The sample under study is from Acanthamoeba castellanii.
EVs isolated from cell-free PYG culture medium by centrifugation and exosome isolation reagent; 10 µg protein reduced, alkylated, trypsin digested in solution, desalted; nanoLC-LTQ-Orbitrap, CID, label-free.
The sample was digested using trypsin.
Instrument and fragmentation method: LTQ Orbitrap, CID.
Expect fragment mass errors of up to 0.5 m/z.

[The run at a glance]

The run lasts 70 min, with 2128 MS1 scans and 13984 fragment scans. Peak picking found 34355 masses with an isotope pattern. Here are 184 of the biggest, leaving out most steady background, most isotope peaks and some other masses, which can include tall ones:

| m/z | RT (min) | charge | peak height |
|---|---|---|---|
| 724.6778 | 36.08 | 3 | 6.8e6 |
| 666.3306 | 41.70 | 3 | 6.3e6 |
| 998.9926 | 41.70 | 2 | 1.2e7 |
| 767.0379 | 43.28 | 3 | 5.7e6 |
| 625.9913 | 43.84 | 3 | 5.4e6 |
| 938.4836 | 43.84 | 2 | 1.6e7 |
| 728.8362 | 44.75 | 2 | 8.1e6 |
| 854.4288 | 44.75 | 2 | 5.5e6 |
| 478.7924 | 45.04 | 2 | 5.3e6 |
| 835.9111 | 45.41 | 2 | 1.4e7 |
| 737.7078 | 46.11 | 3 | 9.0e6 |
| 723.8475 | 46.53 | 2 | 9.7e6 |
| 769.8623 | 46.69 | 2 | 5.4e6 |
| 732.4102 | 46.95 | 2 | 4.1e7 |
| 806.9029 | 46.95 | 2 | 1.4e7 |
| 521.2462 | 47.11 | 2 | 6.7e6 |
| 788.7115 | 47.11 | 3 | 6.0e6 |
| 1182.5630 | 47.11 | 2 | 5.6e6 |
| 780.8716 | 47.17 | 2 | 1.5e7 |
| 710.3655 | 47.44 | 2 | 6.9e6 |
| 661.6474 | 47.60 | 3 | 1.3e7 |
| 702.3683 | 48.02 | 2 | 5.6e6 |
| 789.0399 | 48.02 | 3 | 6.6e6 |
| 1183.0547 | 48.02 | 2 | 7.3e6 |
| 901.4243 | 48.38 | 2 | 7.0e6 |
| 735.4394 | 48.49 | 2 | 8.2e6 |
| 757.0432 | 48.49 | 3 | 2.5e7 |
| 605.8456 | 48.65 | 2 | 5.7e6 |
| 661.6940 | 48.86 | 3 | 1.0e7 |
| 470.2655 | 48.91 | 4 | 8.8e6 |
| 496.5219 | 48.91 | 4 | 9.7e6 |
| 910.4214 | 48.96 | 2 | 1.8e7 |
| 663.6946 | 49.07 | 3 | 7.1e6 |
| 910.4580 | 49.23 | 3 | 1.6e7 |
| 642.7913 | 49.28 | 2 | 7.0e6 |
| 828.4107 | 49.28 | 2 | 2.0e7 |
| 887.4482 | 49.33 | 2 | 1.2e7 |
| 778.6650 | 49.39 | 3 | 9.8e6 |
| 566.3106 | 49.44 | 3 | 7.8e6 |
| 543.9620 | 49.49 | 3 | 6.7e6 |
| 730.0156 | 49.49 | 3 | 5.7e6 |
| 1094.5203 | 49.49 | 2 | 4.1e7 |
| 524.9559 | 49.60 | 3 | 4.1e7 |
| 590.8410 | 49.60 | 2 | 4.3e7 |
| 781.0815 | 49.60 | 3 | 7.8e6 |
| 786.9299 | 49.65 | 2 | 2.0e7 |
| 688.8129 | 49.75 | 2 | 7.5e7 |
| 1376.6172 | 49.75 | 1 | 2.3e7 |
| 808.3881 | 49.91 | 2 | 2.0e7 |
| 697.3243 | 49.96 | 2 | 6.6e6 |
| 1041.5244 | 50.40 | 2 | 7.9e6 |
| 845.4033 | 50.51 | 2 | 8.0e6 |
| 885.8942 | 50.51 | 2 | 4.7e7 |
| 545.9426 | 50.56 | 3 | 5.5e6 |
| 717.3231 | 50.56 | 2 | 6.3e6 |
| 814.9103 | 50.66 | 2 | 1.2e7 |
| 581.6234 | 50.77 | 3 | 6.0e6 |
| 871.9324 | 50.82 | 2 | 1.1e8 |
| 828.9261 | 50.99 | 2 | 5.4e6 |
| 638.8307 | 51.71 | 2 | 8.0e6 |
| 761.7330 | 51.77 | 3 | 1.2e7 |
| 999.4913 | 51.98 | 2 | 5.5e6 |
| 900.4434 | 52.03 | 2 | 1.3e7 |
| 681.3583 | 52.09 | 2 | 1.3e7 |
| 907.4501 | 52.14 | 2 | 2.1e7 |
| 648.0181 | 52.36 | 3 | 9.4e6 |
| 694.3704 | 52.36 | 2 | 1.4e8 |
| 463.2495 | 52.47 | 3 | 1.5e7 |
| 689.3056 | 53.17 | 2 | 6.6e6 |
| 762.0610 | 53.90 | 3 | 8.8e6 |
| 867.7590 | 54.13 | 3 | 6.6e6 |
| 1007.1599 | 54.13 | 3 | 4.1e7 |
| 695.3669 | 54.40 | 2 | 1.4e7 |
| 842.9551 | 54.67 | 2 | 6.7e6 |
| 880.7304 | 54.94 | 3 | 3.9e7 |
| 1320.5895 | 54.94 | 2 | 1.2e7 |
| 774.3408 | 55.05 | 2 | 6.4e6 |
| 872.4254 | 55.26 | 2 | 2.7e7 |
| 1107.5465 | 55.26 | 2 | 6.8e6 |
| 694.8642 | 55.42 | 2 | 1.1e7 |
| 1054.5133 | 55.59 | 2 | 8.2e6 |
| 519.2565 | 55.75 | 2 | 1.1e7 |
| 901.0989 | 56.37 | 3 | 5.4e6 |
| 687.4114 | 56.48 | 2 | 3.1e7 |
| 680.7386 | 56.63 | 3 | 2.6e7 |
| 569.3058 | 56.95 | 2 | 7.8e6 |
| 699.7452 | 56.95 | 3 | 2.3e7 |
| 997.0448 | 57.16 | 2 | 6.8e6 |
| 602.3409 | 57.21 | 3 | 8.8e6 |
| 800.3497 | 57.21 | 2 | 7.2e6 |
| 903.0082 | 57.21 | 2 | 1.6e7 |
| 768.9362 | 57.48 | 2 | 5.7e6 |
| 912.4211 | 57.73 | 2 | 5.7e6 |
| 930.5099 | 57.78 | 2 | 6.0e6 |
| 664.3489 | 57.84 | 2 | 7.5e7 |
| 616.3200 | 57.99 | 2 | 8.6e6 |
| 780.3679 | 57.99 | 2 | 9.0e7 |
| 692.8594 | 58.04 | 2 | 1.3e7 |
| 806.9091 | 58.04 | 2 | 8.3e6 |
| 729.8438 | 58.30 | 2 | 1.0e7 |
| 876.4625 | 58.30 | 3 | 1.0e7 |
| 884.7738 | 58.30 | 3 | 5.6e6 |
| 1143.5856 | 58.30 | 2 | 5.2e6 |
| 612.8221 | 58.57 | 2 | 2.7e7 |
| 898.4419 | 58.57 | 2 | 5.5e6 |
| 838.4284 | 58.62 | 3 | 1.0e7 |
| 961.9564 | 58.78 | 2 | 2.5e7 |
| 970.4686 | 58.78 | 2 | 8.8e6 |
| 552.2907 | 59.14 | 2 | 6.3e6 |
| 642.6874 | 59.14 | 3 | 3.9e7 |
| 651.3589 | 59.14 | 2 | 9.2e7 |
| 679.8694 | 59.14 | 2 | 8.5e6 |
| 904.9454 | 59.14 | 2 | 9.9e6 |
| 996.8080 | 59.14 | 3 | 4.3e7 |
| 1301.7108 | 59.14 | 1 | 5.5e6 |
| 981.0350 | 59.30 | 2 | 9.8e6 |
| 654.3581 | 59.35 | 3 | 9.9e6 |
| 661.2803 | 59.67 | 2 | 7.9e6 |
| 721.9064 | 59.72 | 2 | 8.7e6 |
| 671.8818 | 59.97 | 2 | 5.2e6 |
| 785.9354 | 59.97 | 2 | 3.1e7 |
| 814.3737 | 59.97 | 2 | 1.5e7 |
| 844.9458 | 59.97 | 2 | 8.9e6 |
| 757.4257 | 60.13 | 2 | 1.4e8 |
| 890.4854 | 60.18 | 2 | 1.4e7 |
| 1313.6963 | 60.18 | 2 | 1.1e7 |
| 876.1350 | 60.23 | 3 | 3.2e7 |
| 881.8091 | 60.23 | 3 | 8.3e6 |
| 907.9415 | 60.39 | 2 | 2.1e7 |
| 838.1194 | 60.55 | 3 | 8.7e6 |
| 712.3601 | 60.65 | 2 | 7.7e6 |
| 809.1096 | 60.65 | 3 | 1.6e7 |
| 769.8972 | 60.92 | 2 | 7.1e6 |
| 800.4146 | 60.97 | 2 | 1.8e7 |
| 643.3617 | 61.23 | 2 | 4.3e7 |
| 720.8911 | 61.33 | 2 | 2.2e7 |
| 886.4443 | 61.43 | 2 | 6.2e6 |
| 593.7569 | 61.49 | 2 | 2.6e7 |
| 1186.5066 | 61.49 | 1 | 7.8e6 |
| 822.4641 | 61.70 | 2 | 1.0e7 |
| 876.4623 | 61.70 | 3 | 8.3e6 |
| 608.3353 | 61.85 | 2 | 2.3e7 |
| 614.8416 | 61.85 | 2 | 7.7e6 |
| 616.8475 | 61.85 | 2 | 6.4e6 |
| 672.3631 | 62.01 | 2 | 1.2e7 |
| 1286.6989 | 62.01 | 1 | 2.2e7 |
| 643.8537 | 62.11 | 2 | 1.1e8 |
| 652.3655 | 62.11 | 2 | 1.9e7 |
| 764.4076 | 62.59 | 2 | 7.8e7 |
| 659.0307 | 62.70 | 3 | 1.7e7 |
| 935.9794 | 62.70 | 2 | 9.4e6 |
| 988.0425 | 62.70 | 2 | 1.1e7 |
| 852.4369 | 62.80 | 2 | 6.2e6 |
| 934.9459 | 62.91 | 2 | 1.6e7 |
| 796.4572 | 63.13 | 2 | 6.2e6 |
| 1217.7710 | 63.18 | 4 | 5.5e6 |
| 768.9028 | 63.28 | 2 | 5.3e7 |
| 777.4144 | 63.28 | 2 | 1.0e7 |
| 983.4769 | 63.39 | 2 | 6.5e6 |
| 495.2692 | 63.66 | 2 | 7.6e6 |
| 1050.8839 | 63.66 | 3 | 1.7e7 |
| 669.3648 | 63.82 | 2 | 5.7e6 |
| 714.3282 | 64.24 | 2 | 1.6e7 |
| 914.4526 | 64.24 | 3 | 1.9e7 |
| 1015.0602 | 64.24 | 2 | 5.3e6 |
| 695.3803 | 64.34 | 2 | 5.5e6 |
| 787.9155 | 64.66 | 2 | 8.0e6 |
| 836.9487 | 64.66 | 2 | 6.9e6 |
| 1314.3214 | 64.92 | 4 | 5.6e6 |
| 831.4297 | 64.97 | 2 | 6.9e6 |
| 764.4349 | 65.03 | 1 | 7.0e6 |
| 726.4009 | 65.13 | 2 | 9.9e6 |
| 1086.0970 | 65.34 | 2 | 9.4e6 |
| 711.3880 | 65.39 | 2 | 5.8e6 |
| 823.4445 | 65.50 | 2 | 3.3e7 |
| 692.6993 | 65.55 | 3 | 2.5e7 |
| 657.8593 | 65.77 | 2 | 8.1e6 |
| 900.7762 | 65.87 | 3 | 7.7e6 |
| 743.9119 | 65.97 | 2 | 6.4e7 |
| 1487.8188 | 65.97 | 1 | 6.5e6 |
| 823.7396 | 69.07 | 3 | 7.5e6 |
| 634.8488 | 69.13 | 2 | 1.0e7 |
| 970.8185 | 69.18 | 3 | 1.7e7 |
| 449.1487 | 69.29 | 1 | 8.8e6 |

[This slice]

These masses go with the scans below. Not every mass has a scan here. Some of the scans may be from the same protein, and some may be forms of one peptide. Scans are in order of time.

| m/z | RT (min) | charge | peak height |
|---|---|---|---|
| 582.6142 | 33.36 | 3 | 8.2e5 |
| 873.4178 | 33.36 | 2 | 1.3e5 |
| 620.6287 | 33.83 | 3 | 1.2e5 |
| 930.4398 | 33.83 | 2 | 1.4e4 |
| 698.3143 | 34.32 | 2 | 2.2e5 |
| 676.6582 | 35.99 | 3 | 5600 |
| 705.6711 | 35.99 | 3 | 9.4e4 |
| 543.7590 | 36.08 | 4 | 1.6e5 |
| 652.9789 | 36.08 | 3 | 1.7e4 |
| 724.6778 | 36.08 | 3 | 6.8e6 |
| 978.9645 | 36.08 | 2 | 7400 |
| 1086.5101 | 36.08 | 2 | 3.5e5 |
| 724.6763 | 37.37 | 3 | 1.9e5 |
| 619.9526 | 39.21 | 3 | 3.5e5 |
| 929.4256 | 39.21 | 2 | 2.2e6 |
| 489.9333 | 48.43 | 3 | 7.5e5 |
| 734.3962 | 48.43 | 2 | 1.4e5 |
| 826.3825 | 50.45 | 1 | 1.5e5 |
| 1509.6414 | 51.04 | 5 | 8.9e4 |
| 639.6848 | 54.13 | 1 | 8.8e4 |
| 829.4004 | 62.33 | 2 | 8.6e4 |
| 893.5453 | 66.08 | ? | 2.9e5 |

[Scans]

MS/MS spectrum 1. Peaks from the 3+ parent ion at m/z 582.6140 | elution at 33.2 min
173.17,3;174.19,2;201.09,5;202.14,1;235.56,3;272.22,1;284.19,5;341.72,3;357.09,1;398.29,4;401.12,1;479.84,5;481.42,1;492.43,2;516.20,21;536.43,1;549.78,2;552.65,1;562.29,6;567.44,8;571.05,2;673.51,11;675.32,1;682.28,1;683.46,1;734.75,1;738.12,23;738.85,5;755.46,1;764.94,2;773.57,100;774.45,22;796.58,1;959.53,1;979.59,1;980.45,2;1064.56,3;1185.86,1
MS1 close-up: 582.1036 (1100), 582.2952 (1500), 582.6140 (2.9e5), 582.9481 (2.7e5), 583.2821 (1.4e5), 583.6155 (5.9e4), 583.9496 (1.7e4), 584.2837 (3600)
Candidates, best first:
1. TVAEC(cam)NIYLDPHSAR: 99%
Source protein: Inosineuridine preferring nucleoside hydrolase family protein (ACA1_101060, L8GG65)
Fragment matches:
a2 173.17
b2 201.09
y4++ 235.56
y5++ 284.19
y6++ 341.72
y7++ 398.29
y8++ 479.84
y12+++ 492.43
y13+++ 516.20
y5 567.44
y11++ 673.51
y12++ 738.12
y13++ 773.57
b9 1064.56

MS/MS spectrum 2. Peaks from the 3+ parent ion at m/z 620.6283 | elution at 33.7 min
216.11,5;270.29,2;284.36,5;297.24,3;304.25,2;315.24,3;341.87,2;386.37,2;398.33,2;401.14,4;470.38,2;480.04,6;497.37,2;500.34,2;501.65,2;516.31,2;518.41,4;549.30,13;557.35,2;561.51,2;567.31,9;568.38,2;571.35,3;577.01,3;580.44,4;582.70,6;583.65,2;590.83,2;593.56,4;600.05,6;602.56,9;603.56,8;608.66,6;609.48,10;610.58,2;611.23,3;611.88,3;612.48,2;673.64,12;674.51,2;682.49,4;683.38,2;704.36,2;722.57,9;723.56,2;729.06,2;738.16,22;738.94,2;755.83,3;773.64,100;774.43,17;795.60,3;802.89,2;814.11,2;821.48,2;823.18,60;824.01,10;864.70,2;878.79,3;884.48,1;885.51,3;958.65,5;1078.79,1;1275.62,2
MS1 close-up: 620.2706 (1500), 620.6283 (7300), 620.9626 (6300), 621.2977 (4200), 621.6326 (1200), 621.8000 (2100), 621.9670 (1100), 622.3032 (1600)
Relative to scan 1, this peptide measures about 114.04 Da heavier. The peaks in common include scan 1's y5, y5++, y6++, y8++, y11++, y12++ and y13++.
Candidates, best first:
1. NTVAEC(cam)NIYLDPHSAR: 99%
Source protein: Inosineuridine preferring nucleoside hydrolase family protein (ACA1_101060, L8GG65)
Fragment matches:
b2 216.11
y5++ 284.36
b3-H2O 297.24
y6++ 341.87
y8++ 480.04
y14+++ or y5-H2O 549.30
y5 567.31
y5 isotope 568.38
y10++ 593.56
y11++ 673.64
y6 682.49
y6 isotope 683.38
y12-H2O++ 729.06
y12++ 738.16
y13++ 773.64
y7 795.60
y14++ 823.18
b8-NH3 885.51
y8 958.65

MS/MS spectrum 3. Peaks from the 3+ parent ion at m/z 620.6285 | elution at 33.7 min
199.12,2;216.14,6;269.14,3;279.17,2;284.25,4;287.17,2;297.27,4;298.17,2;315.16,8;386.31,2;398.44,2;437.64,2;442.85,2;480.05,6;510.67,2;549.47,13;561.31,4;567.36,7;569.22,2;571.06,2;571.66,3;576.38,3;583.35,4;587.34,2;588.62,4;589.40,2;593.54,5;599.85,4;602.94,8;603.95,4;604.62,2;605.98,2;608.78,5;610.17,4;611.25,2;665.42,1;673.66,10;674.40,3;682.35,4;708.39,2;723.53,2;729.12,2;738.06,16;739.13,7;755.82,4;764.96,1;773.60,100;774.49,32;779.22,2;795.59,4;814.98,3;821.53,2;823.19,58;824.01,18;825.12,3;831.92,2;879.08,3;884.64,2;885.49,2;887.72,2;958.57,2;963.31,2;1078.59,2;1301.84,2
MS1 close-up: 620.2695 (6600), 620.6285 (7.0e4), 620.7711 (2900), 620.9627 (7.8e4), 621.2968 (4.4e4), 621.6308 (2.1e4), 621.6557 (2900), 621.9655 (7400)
Same precursor as scan 2 and at about the same time. Shared peaks include that scan's y6, y7, y8++, y10++, y11++, y12++, y13++ and y14++.
Candidates, best first:
1. NTVAEC(cam)NIYLDPHSAR: 99%
Source protein: Inosineuridine preferring nucleoside hydrolase family protein (ACA1_101060, L8GG65)
Fragment matches:
b2 216.14
y5++ 284.25
b3-H2O 297.27
b8-H2O++ 442.85
y8++ 480.05
y5 567.36
y10++ 593.54
y11++ 673.66
y6 682.35
y12++ 738.06
y13++ 773.60
y7 795.59
y14++ 823.19

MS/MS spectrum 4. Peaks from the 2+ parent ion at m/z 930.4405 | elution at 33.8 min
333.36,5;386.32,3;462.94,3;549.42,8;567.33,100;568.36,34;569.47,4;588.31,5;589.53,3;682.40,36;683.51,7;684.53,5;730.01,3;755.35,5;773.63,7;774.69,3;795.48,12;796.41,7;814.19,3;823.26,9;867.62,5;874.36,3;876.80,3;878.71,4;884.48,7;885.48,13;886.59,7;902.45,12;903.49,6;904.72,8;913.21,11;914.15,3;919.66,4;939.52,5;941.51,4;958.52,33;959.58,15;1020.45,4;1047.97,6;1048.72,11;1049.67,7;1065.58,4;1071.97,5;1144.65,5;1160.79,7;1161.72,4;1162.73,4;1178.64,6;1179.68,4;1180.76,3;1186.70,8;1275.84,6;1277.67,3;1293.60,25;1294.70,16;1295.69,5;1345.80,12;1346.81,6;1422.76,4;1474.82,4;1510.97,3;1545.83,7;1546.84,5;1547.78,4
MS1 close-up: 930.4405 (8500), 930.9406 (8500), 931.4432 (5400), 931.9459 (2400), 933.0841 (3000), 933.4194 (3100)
The same neutral mass as scan 3, in a different charge state and at about the same time. The peaks in common include that scan's y5, y6, y7 and y14++.
Candidates, best first:
1. NTVAEC(cam)NIYLDPHSAR: 99%
Source protein: Inosineuridine preferring nucleoside hydrolase family protein (ACA1_101060, L8GG65)
Fragment matches:
y3 333.36
b4 386.32
y5-H2O 549.42
y5 567.33
y5 isotope 568.36
y6 682.40
y6 isotope 683.51
y7 795.48
y7 isotope 796.41
y14++ 823.26
b8-H2O 884.48
b8-NH3 885.48
b8-NH3 isotope 886.59
b8 902.45
b8 isotope 903.49
y8-NH3 941.51
y8 958.52
y8 isotope 959.58
b9 1065.58
b10 1178.64
b10 isotope 1179.68
b11 1293.60
b11 isotope 1294.70
y11 1345.80
y11 isotope 1346.81
y12 1474.82
y13 1545.83
y13 isotope 1546.84

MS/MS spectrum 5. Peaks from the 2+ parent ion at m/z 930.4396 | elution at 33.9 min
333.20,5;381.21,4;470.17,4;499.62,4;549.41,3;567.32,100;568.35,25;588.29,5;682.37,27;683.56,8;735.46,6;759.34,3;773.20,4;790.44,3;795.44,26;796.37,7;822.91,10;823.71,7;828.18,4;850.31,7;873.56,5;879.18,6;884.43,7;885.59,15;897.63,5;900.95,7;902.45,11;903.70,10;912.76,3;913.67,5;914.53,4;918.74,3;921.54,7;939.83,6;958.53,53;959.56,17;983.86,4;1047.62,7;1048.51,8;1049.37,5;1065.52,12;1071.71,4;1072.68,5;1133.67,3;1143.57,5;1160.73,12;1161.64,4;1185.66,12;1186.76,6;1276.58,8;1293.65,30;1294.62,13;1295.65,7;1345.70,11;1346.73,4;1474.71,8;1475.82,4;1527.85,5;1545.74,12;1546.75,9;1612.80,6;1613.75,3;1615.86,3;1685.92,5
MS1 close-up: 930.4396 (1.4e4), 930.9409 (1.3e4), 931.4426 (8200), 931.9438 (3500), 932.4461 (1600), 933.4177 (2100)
Same neutral mass as scan 3, at another charge and at about the same time. The peaks in common include that scan's y5, y6, y7 and y14++.
Candidates, best first:
1. NTVAEC(cam)NIYLDPHSAR: 99%
Source protein: Inosineuridine preferring nucleoside hydrolase family protein (ACA1_101060, L8GG65)
Fragment matches:
y3 333.20
y4 470.17
y5-H2O 549.41
y5 567.32
y5 isotope 568.35
y6 682.37
y6 isotope 683.56
y7 795.44
y7 isotope 796.37
y14++ 822.91
y15++ 873.56
b8-H2O 884.43
b8 902.45
prec-H2O++ 921.54
y8 958.53
y8 isotope 959.56
b9-H2O 1047.62
b9-NH3 1048.51
b9-NH3 isotope 1049.37
b9 1065.52
y9 1071.71
b10-H2O 1160.73
y10 1185.66
y10 isotope 1186.76
b11-NH3 1276.58
b11 1293.65
b11 isotope 1294.62
y11 1345.70
y11 isotope 1346.73
y12 1474.71
y12 isotope 1475.82
y13 1545.74
y13 isotope 1546.75
b15 1685.92

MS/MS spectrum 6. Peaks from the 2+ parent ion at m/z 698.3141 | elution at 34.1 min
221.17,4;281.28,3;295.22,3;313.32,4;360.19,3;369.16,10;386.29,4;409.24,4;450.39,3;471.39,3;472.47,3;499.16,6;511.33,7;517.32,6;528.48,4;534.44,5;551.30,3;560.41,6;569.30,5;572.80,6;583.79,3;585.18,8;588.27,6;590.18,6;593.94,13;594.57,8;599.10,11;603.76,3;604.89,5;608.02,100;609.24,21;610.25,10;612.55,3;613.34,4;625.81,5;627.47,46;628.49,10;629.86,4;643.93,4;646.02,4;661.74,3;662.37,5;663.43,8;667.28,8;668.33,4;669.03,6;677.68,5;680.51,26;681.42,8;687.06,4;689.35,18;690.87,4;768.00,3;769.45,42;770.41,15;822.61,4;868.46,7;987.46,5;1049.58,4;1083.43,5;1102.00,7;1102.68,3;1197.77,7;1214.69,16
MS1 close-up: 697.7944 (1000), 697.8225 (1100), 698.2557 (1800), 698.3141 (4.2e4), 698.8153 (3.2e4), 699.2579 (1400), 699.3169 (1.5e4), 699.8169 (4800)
Candidates, best first:
1. GSAPNTVAEC(cam)NIY: 99%
Source protein: Inosineuridine preferring nucleoside hydrolase family protein (ACA1_101060, L8GG65)
Fragment matches:
b4 313.32
b6-NH3 511.33
b6 528.48
y4-H2O 551.30
y4 569.30
b7 627.47
b7 isotope 628.49
b8-H2O or y5-H2O 680.51
prec-H2O++ 689.35
y6 769.45
y6 isotope 770.41
y7 868.46
b10 987.46
b12-NH3 1197.77
b12 1214.69

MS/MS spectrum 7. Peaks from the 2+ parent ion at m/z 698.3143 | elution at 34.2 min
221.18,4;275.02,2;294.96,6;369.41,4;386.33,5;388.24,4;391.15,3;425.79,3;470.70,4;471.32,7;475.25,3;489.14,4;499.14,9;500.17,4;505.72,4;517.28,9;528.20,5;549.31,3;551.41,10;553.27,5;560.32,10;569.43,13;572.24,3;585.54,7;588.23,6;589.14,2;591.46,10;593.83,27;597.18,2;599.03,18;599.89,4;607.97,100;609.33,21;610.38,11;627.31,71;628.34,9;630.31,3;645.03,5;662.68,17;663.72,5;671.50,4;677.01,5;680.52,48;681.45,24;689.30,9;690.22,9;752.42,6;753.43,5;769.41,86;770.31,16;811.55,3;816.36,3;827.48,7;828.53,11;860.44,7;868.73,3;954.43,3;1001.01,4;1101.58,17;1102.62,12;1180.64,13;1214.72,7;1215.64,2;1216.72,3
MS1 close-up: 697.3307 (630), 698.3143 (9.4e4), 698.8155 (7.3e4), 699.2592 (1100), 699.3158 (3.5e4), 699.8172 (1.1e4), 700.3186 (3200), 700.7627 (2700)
Same precursor as scan 6 and at about the same time. Shared peaks include scan 6's b6, b7, b12, y4 and y6.
Candidates, best first:
1. GSAPNTVAEC(cam)NIY: 99%
Source protein: Inosineuridine preferring nucleoside hydrolase family protein (ACA1_101060, L8GG65)
Fragment matches:
b6 528.20
y4-H2O 551.41
y4 569.43
b7-H2O 609.33
b7 627.31
b7 isotope 628.34
b8-H2O 680.52
prec-H2O++ 689.30
y6-NH3 752.42
y6 769.41
y6 isotope 770.31
b9 827.48
b11 1101.58
b11 isotope 1102.62
y10 1180.64
b12 1214.72
b12 isotope 1215.64

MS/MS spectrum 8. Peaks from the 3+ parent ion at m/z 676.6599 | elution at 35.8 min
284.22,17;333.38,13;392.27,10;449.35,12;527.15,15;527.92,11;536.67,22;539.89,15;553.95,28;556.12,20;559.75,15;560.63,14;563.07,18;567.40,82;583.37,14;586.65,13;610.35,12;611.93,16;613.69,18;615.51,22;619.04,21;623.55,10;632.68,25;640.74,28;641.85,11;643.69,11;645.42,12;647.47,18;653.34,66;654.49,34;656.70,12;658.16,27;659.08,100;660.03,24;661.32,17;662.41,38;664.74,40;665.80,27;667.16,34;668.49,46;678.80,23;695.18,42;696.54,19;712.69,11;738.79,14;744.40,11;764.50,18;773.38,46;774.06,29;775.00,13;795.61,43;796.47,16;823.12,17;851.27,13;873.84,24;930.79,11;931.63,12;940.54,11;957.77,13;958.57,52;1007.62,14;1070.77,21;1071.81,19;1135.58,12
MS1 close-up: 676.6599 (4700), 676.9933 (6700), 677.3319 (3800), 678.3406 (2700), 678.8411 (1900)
Relative to scan 4, this peptide measures about 168.09 Da heavier. Recurring here: scan 4's y3, y5, y7, y8 and y14++. Moved by the same mass: scan 4's b8 to 1070.77 (b10 here).
Candidates, best first:
1. APNTVAEC(cam)NIYLDPHSAR: 99%
Source protein: Inosineuridine preferring nucleoside hydrolase family protein (ACA1_101060, L8GG65)
Fragment matches:
y3 333.38
y9++ 536.67
y5 567.40
y17+++ 653.34
y13++ 773.38
y7 795.61
y7 isotope 796.47
y14++ 823.12
y15++ 873.84
y16++ 930.79
y8-H2O or b9-NH3 940.54
y8 958.57
b10 1070.77

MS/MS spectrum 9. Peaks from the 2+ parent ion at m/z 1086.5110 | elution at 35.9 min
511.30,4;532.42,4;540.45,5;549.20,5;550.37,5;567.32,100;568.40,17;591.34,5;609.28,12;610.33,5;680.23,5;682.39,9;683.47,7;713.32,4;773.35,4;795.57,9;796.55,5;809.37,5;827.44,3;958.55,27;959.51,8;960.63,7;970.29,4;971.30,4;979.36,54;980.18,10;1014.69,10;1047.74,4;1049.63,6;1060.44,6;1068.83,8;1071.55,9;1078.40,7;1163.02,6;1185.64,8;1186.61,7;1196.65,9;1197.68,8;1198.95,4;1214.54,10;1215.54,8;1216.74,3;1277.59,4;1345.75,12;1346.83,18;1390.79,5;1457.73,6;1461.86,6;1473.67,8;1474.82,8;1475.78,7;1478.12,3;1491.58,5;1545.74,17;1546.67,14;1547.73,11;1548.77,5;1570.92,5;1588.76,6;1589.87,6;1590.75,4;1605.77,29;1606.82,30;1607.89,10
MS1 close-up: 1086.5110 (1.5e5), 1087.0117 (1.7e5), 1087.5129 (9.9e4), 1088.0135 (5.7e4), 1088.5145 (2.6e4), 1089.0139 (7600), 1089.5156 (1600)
Against scan 8, the neutral mass is about 144.05 Da heavier. Shared peaks include scan 8's y5, y7 and y8. Moved by the same mass: that scan's b10 to 1214.54 (b12 here).
Candidates, best first:
1. GSAPNTVAEC(cam)NIYLDPHSAR: 99%
Source protein: Inosineuridine preferring nucleoside hydrolase family protein (ACA1_101060, L8GG65)
Fragment matches:
b6-NH3 511.30
y5-NH3 550.37
y5 567.32
y5 isotope 568.40
b7-H2O 609.28
y6 682.39
y7 795.57
y7 isotope 796.55
b9-H2O 809.37
b9 827.44
y8 958.55
y8 isotope 959.51
y17++ 979.36
y18++ 1014.69
y9 1071.55
y10 1185.64
b12-H2O 1196.65
b12 1214.54
b12 isotope 1215.54
y11 1345.75
y12-NH3 1457.73
b14-NH3 1473.67
y13 1545.74
y13 isotope 1546.67
b15-NH3 1588.76
b15-NH3 isotope 1589.87
b15 1605.77
b15 isotope 1606.82

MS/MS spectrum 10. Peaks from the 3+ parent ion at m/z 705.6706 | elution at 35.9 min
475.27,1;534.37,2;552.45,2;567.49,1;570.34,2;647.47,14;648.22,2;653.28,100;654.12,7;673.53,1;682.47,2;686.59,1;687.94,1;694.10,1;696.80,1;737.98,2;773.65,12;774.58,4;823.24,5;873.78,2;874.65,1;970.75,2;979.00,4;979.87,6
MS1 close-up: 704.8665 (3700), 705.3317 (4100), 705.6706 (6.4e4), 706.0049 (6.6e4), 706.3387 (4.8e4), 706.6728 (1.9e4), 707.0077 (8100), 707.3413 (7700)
Relative to scan 8, this peptide measures about 87.03 Da heavier. The peaks in common include scan 8's y13++, y14++, y15++ and y17+++.
Candidates, best first:
1. SAPNTVAEC(cam)NIYLDPHSAR: 90%
Source protein: Inosineuridine preferring nucleoside hydrolase family protein (ACA1_101060, L8GG65)
Fragment matches:
b6-H2O 552.45
y17-H2O+++ or y17-NH3+++ 647.47
y17+++ 653.28
y6 682.47
y13++ 773.65
y14++ 823.24
y15++ 873.78
y17++ 979.00

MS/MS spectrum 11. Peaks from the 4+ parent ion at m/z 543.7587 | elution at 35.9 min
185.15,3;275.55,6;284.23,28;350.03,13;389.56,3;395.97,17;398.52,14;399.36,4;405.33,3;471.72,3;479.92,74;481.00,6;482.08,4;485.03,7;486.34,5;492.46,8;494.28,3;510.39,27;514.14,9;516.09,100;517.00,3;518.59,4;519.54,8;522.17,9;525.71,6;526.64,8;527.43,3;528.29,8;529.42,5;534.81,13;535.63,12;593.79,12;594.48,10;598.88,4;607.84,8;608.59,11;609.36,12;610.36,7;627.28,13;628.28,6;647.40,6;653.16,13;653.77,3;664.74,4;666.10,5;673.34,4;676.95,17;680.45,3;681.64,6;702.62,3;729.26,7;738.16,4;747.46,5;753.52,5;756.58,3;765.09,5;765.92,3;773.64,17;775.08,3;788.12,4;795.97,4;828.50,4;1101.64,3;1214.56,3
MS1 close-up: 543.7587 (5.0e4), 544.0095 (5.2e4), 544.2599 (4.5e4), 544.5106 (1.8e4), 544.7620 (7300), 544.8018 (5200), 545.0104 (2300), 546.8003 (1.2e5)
Against scan 8, this peptide measures about 144.05 Da heavier. Shared peaks include that scan's y13++ and y17+++. Shifted by that mass: that scan's b10 to 1214.56 (b12 here).
Candidates, best first:
1. GSAPNTVAEC(cam)NIYLDPHSAR: 99%
Source protein: Inosineuridine preferring nucleoside hydrolase family protein (ACA1_101060, L8GG65)
Fragment matches:
y5++ 284.23
y10+++ 395.97
y7++ 398.52
y8++ 479.92
y12+++ 492.46
b10++ 494.28
y13+++ 516.09
b6 528.29
y10++ 593.79
b12++ 607.84
b7-H2O 609.36
b7 627.28
b7 isotope 628.28
y17+++ 653.16
y11++ 673.34
y18+++ 676.95
y13++ 773.64
b11 1101.64
b12 1214.56

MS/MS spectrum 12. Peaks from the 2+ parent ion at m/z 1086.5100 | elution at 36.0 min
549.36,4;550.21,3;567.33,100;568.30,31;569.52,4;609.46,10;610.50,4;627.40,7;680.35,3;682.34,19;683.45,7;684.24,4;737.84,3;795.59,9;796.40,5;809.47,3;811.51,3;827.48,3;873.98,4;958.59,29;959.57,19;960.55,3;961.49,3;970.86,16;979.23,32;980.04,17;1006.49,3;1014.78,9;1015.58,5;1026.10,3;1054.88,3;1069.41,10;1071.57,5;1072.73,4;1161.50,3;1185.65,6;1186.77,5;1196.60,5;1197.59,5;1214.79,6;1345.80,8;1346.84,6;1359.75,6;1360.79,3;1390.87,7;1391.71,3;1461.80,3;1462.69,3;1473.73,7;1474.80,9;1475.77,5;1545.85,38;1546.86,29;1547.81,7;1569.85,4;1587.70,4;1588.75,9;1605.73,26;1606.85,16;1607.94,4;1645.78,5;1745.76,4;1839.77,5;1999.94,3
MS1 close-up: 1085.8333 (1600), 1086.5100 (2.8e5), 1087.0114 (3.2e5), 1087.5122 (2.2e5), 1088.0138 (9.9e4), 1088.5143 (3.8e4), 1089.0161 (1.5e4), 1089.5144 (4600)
The same precursor as scan 9 and at about the same time. Recurring here: that scan's y7, y8, y9, y10, y11, y13, y17++ and y18++.
Candidates, best first:
1. GSAPNTVAEC(cam)NIYLDPHSAR: 99%
Source protein: Inosineuridine preferring nucleoside hydrolase family protein (ACA1_101060, L8GG65)
Fragment matches:
y5-H2O 549.36
y5 567.33
y5 isotope 568.30
b7-H2O 609.46
b7 627.40
b8-H2O 680.35
y6 682.34
y6 isotope 683.45
y12++ 737.84
y7 795.59
y7 isotope 796.40
b9-H2O 809.47
b9 827.48
y8 958.59
y8 isotope 959.57
y17++ 979.23
y18++ 1014.78
y9 1071.57
y10 1185.65
y10 isotope 1186.77
b12-H2O 1196.60
b12-NH3 1197.59
b12 1214.79
y11 1345.80
y11 isotope 1346.84
b13-H2O 1359.75
a14 1462.69
b14-NH3 1473.73
y12 1474.80
y12 isotope 1475.77
y13 1545.85
y13 isotope 1546.86
b15-H2O 1587.70
b15-NH3 1588.75
b15 1605.73
b15 isotope 1606.85
b17 1839.77

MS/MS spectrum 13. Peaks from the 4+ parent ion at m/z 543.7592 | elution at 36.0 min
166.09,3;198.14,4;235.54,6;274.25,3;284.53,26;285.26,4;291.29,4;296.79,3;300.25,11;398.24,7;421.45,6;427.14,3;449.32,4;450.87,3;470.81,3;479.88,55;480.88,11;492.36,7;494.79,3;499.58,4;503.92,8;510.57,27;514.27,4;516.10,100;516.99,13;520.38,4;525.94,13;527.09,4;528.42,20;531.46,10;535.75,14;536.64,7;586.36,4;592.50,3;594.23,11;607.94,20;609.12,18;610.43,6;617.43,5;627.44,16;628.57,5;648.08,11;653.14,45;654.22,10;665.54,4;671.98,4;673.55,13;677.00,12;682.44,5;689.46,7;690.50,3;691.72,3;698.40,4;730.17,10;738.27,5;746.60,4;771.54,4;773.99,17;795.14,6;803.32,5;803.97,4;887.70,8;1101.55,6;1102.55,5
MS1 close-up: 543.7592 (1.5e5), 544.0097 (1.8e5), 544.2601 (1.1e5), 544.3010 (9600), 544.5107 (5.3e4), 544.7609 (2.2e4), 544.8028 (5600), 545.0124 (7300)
The same precursor as scan 11 and at about the same time. Recurring here: that scan's b12++, y5++, y7++, y8++, y11++, y13+++, y17+++ and y18+++.
Candidates, best first:
1. GSAPNTVAEC(cam)NIYLDPHSAR: 99%
Source protein: Inosineuridine preferring nucleoside hydrolase family protein (ACA1_101060, L8GG65)
Fragment matches:
b3-H2O 198.14
y5++ 284.53
y7++ 398.24
b5 427.14
y8++ 479.88
y13+++ 516.10
b6 528.42
b12++ 607.94
b7 627.44
b7 isotope 628.57
y17+++ 653.14
y11++ 673.55
y18+++ 677.00
y6 682.44
b13++ 689.46
b8 698.40
b15++ 803.32
b11 1101.55
b11 isotope 1102.55

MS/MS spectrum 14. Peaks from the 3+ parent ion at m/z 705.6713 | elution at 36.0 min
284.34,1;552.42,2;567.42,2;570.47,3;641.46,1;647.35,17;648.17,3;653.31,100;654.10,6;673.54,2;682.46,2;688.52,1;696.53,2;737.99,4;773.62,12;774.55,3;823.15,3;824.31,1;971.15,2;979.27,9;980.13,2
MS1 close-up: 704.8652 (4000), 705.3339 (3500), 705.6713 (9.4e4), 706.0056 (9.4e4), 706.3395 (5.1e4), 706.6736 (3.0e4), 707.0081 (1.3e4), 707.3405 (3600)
Same precursor as scan 10 and at about the same time. The peaks in common include scan 10's y13++, y14++, y17++ and y17+++.
Candidates, best first:
1. SAPNTVAEC(cam)NIYLDPHSAR: 90%
Source protein: Inosineuridine preferring nucleoside hydrolase family protein (ACA1_101060, L8GG65)
Fragment matches:
b6 570.47
b7 641.46
y17-H2O+++ 647.35
y17+++ 653.31
y11++ 673.54
y12++ 737.99
y13++ 773.62
y14++ 823.15
y17++ 979.27

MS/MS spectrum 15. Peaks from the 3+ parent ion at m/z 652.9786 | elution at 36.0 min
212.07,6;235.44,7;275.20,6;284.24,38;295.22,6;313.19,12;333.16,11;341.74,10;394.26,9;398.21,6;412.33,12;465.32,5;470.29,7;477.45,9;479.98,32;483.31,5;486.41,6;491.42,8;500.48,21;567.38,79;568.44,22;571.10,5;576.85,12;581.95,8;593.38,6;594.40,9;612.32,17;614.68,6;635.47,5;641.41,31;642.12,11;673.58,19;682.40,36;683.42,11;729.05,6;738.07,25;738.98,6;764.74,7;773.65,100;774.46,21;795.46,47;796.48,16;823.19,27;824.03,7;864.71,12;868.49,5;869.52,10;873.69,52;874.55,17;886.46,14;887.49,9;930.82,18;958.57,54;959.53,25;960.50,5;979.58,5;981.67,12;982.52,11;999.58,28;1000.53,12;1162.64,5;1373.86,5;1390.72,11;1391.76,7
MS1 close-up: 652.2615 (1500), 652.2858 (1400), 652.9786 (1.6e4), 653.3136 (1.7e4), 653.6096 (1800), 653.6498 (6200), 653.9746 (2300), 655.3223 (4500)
Against scan 8, the neutral mass is about 71.04 Da lighter. Recurring here: that scan's y3, y5, y7, y8, y13++, y14++, y15++ and y16++. Shifted by that mass: scan 8's b10 to 999.58 (b9 here).
Candidates, best first:
1. PNTVAEC(cam)NIYLDPHSAR: 99%
Source protein: Inosineuridine preferring nucleoside hydrolase family protein (ACA1_101060, L8GG65)
Fragment matches:
b2 212.07
y5++ 284.24
b3-H2O 295.22
b3 313.19
y3 333.16
y6++ 341.74
b4-H2O 394.26
y7++ 398.21
b4 412.33
b5-H2O 465.32
y4 470.29
y8++ 479.98
b5 483.31
b9-H2O++ 491.42
b9++ 500.48
y5 567.38
y5 isotope 568.44
b10++ 581.95
y10++ 593.38
b6-H2O 594.40
b6 612.32
y11++ 673.58
y6 682.40
y6 isotope 683.42
y12-H2O++ 729.05
y12++ 738.07
y13++ 773.65
y7 795.46
y7 isotope 796.48
y14++ 823.19
y15-H2O++ 864.71
b8-H2O 868.49
y15++ 873.69
b8 886.46
b8 isotope 887.49
y16++ 930.82
y8 958.57
y8 isotope 959.53
b9 999.58
b9 isotope 1000.53
b10 1162.64
b12 1390.72
b12 isotope 1391.76

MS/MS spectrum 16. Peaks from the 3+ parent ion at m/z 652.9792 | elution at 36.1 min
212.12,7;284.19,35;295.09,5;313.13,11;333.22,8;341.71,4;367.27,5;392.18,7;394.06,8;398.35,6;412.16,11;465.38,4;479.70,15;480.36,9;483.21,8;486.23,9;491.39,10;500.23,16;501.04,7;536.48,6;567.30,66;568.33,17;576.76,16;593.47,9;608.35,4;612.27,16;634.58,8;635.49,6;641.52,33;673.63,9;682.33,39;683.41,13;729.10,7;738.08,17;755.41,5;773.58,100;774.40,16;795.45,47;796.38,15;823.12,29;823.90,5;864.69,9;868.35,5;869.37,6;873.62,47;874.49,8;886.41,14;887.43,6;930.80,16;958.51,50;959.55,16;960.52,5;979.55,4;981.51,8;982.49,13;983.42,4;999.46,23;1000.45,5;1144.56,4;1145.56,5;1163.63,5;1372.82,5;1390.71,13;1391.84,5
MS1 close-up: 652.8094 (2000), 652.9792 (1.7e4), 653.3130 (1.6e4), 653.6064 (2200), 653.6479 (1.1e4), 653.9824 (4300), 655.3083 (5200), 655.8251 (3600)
The same precursor as scan 15 and at about the same time. Shared peaks include scan 15's y8++, y10++, y11++, y12++, y13++, y14++, y15++ and y16++.
Candidates, best first:
1. PNTVAEC(cam)NIYLDPHSAR: 99%
Source protein: Inosineuridine preferring nucleoside hydrolase family protein (ACA1_101060, L8GG65)
Fragment matches:
b2 212.12
y5++ 284.19
b3-H2O 295.09
b3 313.13
y3 333.22
y6++ 341.71
y7++ 398.35
b4 412.16
y8++ 479.70
b5 483.21
b9-H2O++ 491.39
b9++ 500.23
y9++ 536.48
y5 567.30
y5 isotope 568.33
y10++ 593.47
b6 612.27
y11++ 673.63
y6 682.33
y6 isotope 683.41
y12++ 738.08
y13++ 773.58
y7 795.45
y7 isotope 796.38
y14++ 823.12
b8-H2O 868.35
b8-NH3 869.37
y15++ 873.62
b8 886.41
b8 isotope 887.43
y16++ 930.80
y8 958.51
y8 isotope 959.55
b9-H2O 981.51
b9 999.46
b9 isotope 1000.45
b10-H2O 1144.56
b10-NH3 1145.56
b12 1390.71
b12 isotope 1391.84

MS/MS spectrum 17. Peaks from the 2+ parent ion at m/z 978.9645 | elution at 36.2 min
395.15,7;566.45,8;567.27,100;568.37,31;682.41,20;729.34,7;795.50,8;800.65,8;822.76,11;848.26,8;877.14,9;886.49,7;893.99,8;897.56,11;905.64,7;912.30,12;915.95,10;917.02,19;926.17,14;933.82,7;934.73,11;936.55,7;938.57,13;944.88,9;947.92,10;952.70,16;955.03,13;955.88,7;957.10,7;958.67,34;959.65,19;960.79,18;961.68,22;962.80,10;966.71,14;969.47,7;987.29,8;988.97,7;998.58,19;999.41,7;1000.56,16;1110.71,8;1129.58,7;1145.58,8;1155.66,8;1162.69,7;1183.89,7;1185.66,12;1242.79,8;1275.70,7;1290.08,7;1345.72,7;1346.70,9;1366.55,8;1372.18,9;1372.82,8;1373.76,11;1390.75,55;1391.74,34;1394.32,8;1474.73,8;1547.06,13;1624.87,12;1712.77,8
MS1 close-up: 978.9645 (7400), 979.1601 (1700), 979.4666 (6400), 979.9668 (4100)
The same neutral mass as scan 15, in a different charge state and at about the same time. Shared peaks include scan 15's b8, b10, b12, y5, y6, y7 and y8.
Candidates, best first:
1. PNTVAEC(cam)NIYLDPHSAR: 99%
Source protein: Inosineuridine preferring nucleoside hydrolase family protein (ACA1_101060, L8GG65)
Fragment matches:
b4-NH3 395.15
y5 567.27
y5 isotope 568.37
y6 682.41
y7 795.50
b8 886.49
y8 958.67
y8 isotope 959.65
b10-NH3 1145.58
b10 1162.69
y10 1185.66
b11 1275.70
y11 1345.72
b12-H2O 1372.82
b12-NH3 1373.76
b12 1390.75
b12 isotope 1391.74
y12 1474.73
b14 1624.87

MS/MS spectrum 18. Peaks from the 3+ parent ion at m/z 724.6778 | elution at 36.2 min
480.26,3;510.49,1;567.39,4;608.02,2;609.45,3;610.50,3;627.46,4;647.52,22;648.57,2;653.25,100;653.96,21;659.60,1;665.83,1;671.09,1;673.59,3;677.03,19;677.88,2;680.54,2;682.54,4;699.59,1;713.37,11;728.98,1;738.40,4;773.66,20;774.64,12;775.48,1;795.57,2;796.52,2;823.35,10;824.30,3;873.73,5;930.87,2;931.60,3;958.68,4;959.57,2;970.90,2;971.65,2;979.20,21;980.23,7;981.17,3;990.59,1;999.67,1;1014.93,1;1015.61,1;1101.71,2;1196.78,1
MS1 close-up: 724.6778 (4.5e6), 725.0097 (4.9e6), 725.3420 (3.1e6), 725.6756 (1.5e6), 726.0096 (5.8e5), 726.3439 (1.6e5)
The same neutral mass as scan 13, in a different charge state and at about the same time. Recurring here: scan 13's b7, y6, y11++, y17+++ and y18+++.
Candidates, best first:
1. GSAPNTVAEC(cam)NIYLDPHSAR: 99%
Source protein: Inosineuridine preferring nucleoside hydrolase family protein (ACA1_101060, L8GG65)
Fragment matches:
y5 567.39
b7-H2O 609.45
b7 627.46
y17+++ 653.25
y11++ 673.59
y18+++ 677.03
y6 682.54
y13++ 773.66
y14++ 823.35
y15++ 873.73
y8 958.68
y8 isotope 959.57
y17++ 979.20

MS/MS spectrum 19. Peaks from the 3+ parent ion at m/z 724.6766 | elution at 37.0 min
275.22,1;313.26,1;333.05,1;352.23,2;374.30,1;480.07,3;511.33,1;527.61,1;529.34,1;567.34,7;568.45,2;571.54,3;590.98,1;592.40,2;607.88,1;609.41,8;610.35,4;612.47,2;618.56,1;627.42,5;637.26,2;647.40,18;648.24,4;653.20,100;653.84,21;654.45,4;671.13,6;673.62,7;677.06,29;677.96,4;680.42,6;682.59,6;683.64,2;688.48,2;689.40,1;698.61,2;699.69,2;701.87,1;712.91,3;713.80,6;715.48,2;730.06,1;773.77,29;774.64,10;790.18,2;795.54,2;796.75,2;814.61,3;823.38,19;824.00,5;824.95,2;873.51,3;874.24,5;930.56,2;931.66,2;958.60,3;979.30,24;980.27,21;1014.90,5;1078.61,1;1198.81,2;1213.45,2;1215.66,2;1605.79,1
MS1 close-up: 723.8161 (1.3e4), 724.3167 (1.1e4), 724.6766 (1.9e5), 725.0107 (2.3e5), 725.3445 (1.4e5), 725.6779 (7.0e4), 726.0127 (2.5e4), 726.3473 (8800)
The same neutral mass as scan 13, in a different charge state. The peaks in common include that scan's b7, b8, y6, y8++, y11++, y17+++ and y18+++.
Candidates, best first:
1. GSAPNTVAEC(cam)NIYLDPHSAR: 99%
Source protein: Inosineuridine preferring nucleoside hydrolase family protein (ACA1_101060, L8GG65)
Fragment matches:
y8++ 480.07
y5 567.34
y5 isotope 568.45
b7-H2O 609.41
b7 627.42
y17-H2O+++ or y17-NH3+++ 647.40
y17+++ 653.20
y11++ 673.62
y18+++ 677.06
y6 682.59
y6 isotope 683.64
b8 698.61
y13++ 773.77
y7 795.54
y14++ 823.38
y15++ 873.51
y8 958.60
y17++ 979.30
y18++ 1014.90

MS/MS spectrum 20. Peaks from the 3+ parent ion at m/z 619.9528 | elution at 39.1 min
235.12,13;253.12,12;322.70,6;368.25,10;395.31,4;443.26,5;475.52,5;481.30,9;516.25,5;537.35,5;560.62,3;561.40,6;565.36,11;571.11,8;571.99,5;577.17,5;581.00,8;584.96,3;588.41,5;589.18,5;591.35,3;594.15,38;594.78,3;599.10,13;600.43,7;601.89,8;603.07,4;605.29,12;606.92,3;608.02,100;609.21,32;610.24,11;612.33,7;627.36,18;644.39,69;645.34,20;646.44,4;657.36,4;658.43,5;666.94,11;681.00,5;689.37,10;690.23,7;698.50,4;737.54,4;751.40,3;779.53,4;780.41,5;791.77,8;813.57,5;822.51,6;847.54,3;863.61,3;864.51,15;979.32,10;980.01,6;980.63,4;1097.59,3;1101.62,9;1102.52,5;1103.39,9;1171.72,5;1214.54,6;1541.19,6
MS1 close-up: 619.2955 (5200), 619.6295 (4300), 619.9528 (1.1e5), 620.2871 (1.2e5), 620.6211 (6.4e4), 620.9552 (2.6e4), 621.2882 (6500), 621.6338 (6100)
Against scan 12, this peptide measures about 314.17 Da lighter. Shared peaks include scan 12's b7. Moved by the same mass, divided by the ion's charge: that scan's y5 to 253.12 (y2 here), y6 to 368.25 (y3 here), y7 to 481.30 (y4 here), y8 to 644.39 (y5 here), y12++ to 581.00 (y9++ here).
Candidates, best first:
1. GSAPNTVAEC(cam)NIYLDPH: 99%
Source protein: Inosineuridine preferring nucleoside hydrolase family protein (ACA1_101060, L8GG65)
Fragment matches:
y2-H2O 235.12
y2 253.12
y5++ 322.70
y3 368.25
y4 481.30
y8++ 516.25
y9++ 581.00
b12-H2O++ 599.10
b12++ 608.02
b7 627.36
y5 644.39
y5 isotope 645.34
b13++ 689.37
b8 698.50
b11 1101.62
b11 isotope 1102.52

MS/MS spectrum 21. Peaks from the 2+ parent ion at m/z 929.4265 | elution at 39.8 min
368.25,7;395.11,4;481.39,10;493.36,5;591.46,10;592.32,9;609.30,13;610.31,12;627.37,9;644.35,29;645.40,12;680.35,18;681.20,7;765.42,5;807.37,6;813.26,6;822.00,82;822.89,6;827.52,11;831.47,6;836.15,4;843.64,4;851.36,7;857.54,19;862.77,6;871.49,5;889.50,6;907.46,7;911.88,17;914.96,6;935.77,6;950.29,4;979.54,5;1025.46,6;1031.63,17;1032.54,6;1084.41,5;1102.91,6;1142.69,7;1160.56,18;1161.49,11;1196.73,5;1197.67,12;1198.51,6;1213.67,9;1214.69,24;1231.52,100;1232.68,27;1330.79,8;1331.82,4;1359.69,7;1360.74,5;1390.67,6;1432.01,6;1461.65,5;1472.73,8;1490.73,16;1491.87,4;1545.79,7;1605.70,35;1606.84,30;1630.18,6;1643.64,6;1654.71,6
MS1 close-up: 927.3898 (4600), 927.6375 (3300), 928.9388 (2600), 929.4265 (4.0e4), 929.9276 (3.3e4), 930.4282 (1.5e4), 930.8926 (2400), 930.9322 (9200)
The same neutral mass as scan 20, in a different charge state. Shared peaks include scan 20's b7, y3, y4 and y5.
Candidates, best first:
1. GSAPNTVAEC(cam)NIYLDPH: 99%
Source protein: Inosineuridine preferring nucleoside hydrolase family protein (ACA1_101060, L8GG65)
Fragment matches:
y3 368.25
y4 481.39
b7-H2O 609.30
b7 627.37
y5 644.35
y5 isotope 645.40
b8-H2O 680.35
b8-H2O isotope 681.20
y14++ 822.00
b9 827.52
y15++ 857.54
y7 871.49
y8 1031.63
y8 isotope 1032.54
b11-NH3 1084.41
y9-H2O 1142.69
y9 1160.56
y9 isotope 1161.49
b12-H2O 1196.73
b12-NH3 1197.67
b12-NH3 isotope 1198.51
y10-H2O 1213.67
b12 1214.69
y10 1231.52
y10 isotope 1232.68
y11 1330.79
y11 isotope 1331.82
b13-H2O 1359.69
b14-H2O 1472.73
b14 1490.73
b14 isotope 1491.87
y13 1545.79
b15 1605.70
b15 isotope 1606.84

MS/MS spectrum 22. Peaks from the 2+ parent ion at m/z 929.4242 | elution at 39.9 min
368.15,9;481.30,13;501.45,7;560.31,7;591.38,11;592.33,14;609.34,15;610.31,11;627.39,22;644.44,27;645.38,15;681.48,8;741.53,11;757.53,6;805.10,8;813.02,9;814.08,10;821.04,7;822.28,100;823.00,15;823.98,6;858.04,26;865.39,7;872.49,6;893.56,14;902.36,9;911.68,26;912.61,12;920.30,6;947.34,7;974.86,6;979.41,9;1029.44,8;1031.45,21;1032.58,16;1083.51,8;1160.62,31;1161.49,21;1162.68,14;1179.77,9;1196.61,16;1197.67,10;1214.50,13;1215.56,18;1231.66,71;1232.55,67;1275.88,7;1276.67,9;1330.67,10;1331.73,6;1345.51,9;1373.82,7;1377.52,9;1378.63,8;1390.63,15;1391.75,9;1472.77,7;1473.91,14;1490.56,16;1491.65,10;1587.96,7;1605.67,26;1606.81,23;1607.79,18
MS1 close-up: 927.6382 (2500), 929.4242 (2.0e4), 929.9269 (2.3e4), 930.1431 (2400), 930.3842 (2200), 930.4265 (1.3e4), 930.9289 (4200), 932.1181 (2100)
Same neutral mass as scan 20, at another charge. Recurring here: that scan's b7, y3, y4 and y5.
Candidates, best first:
1. GSAPNTVAEC(cam)NIYLDPH: 99%
Source protein: Inosineuridine preferring nucleoside hydrolase family protein (ACA1_101060, L8GG65)
Fragment matches:
y3 368.15
y4 481.30
b7-H2O 609.34
b7 627.39
y5 644.44
y5 isotope 645.38
b8-NH3 681.48
y6 757.53
y14++ 822.28
y8 1031.45
y8 isotope 1032.58
b11-H2O 1083.51
y9 1160.62
y9 isotope 1161.49
b12-H2O 1196.61
b12-H2O isotope 1197.67
b12 or y10-NH3 1214.50
y10 1231.66
y10 isotope 1232.55
y11 1330.67
y11 isotope 1331.73
b13 1377.52
b13 isotope 1378.63
b14-H2O 1472.77
b14 1490.56
b14 isotope 1491.65
b15-H2O 1587.96
b15 1605.67
b15 isotope 1606.81

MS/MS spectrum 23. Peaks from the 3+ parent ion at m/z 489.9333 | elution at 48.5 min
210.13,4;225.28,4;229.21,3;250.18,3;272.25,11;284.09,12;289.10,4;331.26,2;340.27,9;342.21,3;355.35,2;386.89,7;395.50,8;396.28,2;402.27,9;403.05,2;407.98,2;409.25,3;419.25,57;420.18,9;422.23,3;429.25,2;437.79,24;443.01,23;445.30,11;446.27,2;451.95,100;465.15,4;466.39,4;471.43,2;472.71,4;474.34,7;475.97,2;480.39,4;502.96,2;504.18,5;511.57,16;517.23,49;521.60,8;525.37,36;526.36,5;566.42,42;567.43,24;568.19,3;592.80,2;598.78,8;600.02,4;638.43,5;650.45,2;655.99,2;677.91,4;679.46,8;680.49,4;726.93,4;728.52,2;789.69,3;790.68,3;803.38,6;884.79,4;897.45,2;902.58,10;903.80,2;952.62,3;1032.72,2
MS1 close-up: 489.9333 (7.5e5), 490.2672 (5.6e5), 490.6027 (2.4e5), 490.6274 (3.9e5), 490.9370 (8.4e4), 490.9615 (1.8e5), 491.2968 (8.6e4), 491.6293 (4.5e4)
Candidates, best first:
1. GGAVHVPGNLFFPR: 99%
Source protein: Inosineuridine preferring nucleoside hydrolase family protein (ACA1_101060, L8GG65)
Fragment matches:
y2 272.25
y5++ 340.27
b9++ or y10+++ 395.50
y3-NH3 402.27
y3 419.25
y3 isotope 420.18
b5 422.23
b10-H2O++ 443.01
b10++ 451.95
y8++ 474.34
b11++ 525.37
y4 566.42
b12++ 598.78
b13-H2O++ 638.43
y5 679.46
y5 isotope 680.49
b10 902.58

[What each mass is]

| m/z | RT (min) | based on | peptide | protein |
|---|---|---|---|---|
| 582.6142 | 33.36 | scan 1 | TVAEC(cam)NIYLDPHSAR | Inosineuridine preferring nucleoside hydrolase family protein (L8GG65) |
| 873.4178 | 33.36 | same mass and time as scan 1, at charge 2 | TVAEC(cam)NIYLDPHSAR | Inosineuridine preferring nucleoside hydrolase family protein (L8GG65) |
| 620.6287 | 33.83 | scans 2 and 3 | NTVAEC(cam)NIYLDPHSAR | Inosineuridine preferring nucleoside hydrolase family protein (L8GG65) |
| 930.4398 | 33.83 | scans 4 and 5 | NTVAEC(cam)NIYLDPHSAR | Inosineuridine preferring nucleoside hydrolase family protein (L8GG65) |
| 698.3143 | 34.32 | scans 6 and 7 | GSAPNTVAEC(cam)NIY | Inosineuridine preferring nucleoside hydrolase family protein (L8GG65) |
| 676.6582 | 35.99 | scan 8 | APNTVAEC(cam)NIYLDPHSAR | Inosineuridine preferring nucleoside hydrolase family protein (L8GG65) |
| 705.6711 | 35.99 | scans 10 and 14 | SAPNTVAEC(cam)NIYLDPHSAR | Inosineuridine preferring nucleoside hydrolase family protein (L8GG65) |
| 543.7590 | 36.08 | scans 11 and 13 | GSAPNTVAEC(cam)NIYLDPHSAR | Inosineuridine preferring nucleoside hydrolase family protein (L8GG65) |
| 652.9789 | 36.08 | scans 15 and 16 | PNTVAEC(cam)NIYLDPHSAR | Inosineuridine preferring nucleoside hydrolase family protein (L8GG65) |
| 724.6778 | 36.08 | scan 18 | GSAPNTVAEC(cam)NIYLDPHSAR | Inosineuridine preferring nucleoside hydrolase family protein (L8GG65) |
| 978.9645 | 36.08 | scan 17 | PNTVAEC(cam)NIYLDPHSAR | Inosineuridine preferring nucleoside hydrolase family protein (L8GG65) |
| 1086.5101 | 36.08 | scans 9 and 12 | GSAPNTVAEC(cam)NIYLDPHSAR | Inosineuridine preferring nucleoside hydrolase family protein (L8GG65) |
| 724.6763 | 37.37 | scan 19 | GSAPNTVAEC(cam)NIYLDPHSAR | Inosineuridine preferring nucleoside hydrolase family protein (L8GG65) |
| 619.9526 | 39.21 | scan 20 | GSAPNTVAEC(cam)NIYLDPH | Inosineuridine preferring nucleoside hydrolase family protein (L8GG65) |
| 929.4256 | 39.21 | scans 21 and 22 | GSAPNTVAEC(cam)NIYLDPH | Inosineuridine preferring nucleoside hydrolase family protein (L8GG65) |
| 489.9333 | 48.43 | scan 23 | GGAVHVPGNLFFPR | Inosineuridine preferring nucleoside hydrolase family protein (L8GG65) |
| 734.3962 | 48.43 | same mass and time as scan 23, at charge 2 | GGAVHVPGNLFFPR | Inosineuridine preferring nucleoside hydrolase family protein (L8GG65) |
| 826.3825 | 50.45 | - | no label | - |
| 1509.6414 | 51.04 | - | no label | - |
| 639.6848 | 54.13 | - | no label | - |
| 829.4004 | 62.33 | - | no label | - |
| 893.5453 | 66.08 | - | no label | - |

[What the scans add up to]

- Scans 1, 2, 3, 4, 5, 6, 7, 8, 9, 10, 11, 12, 13, 14, 15, 16, 17, 18, 19, 20, 21, 22 and 23: 9 peptides of Inosineuridine preferring nucleoside hydrolase family protein (ACA1_101060, L8GG65). These scans cover residues 177-210 of its 340 residues.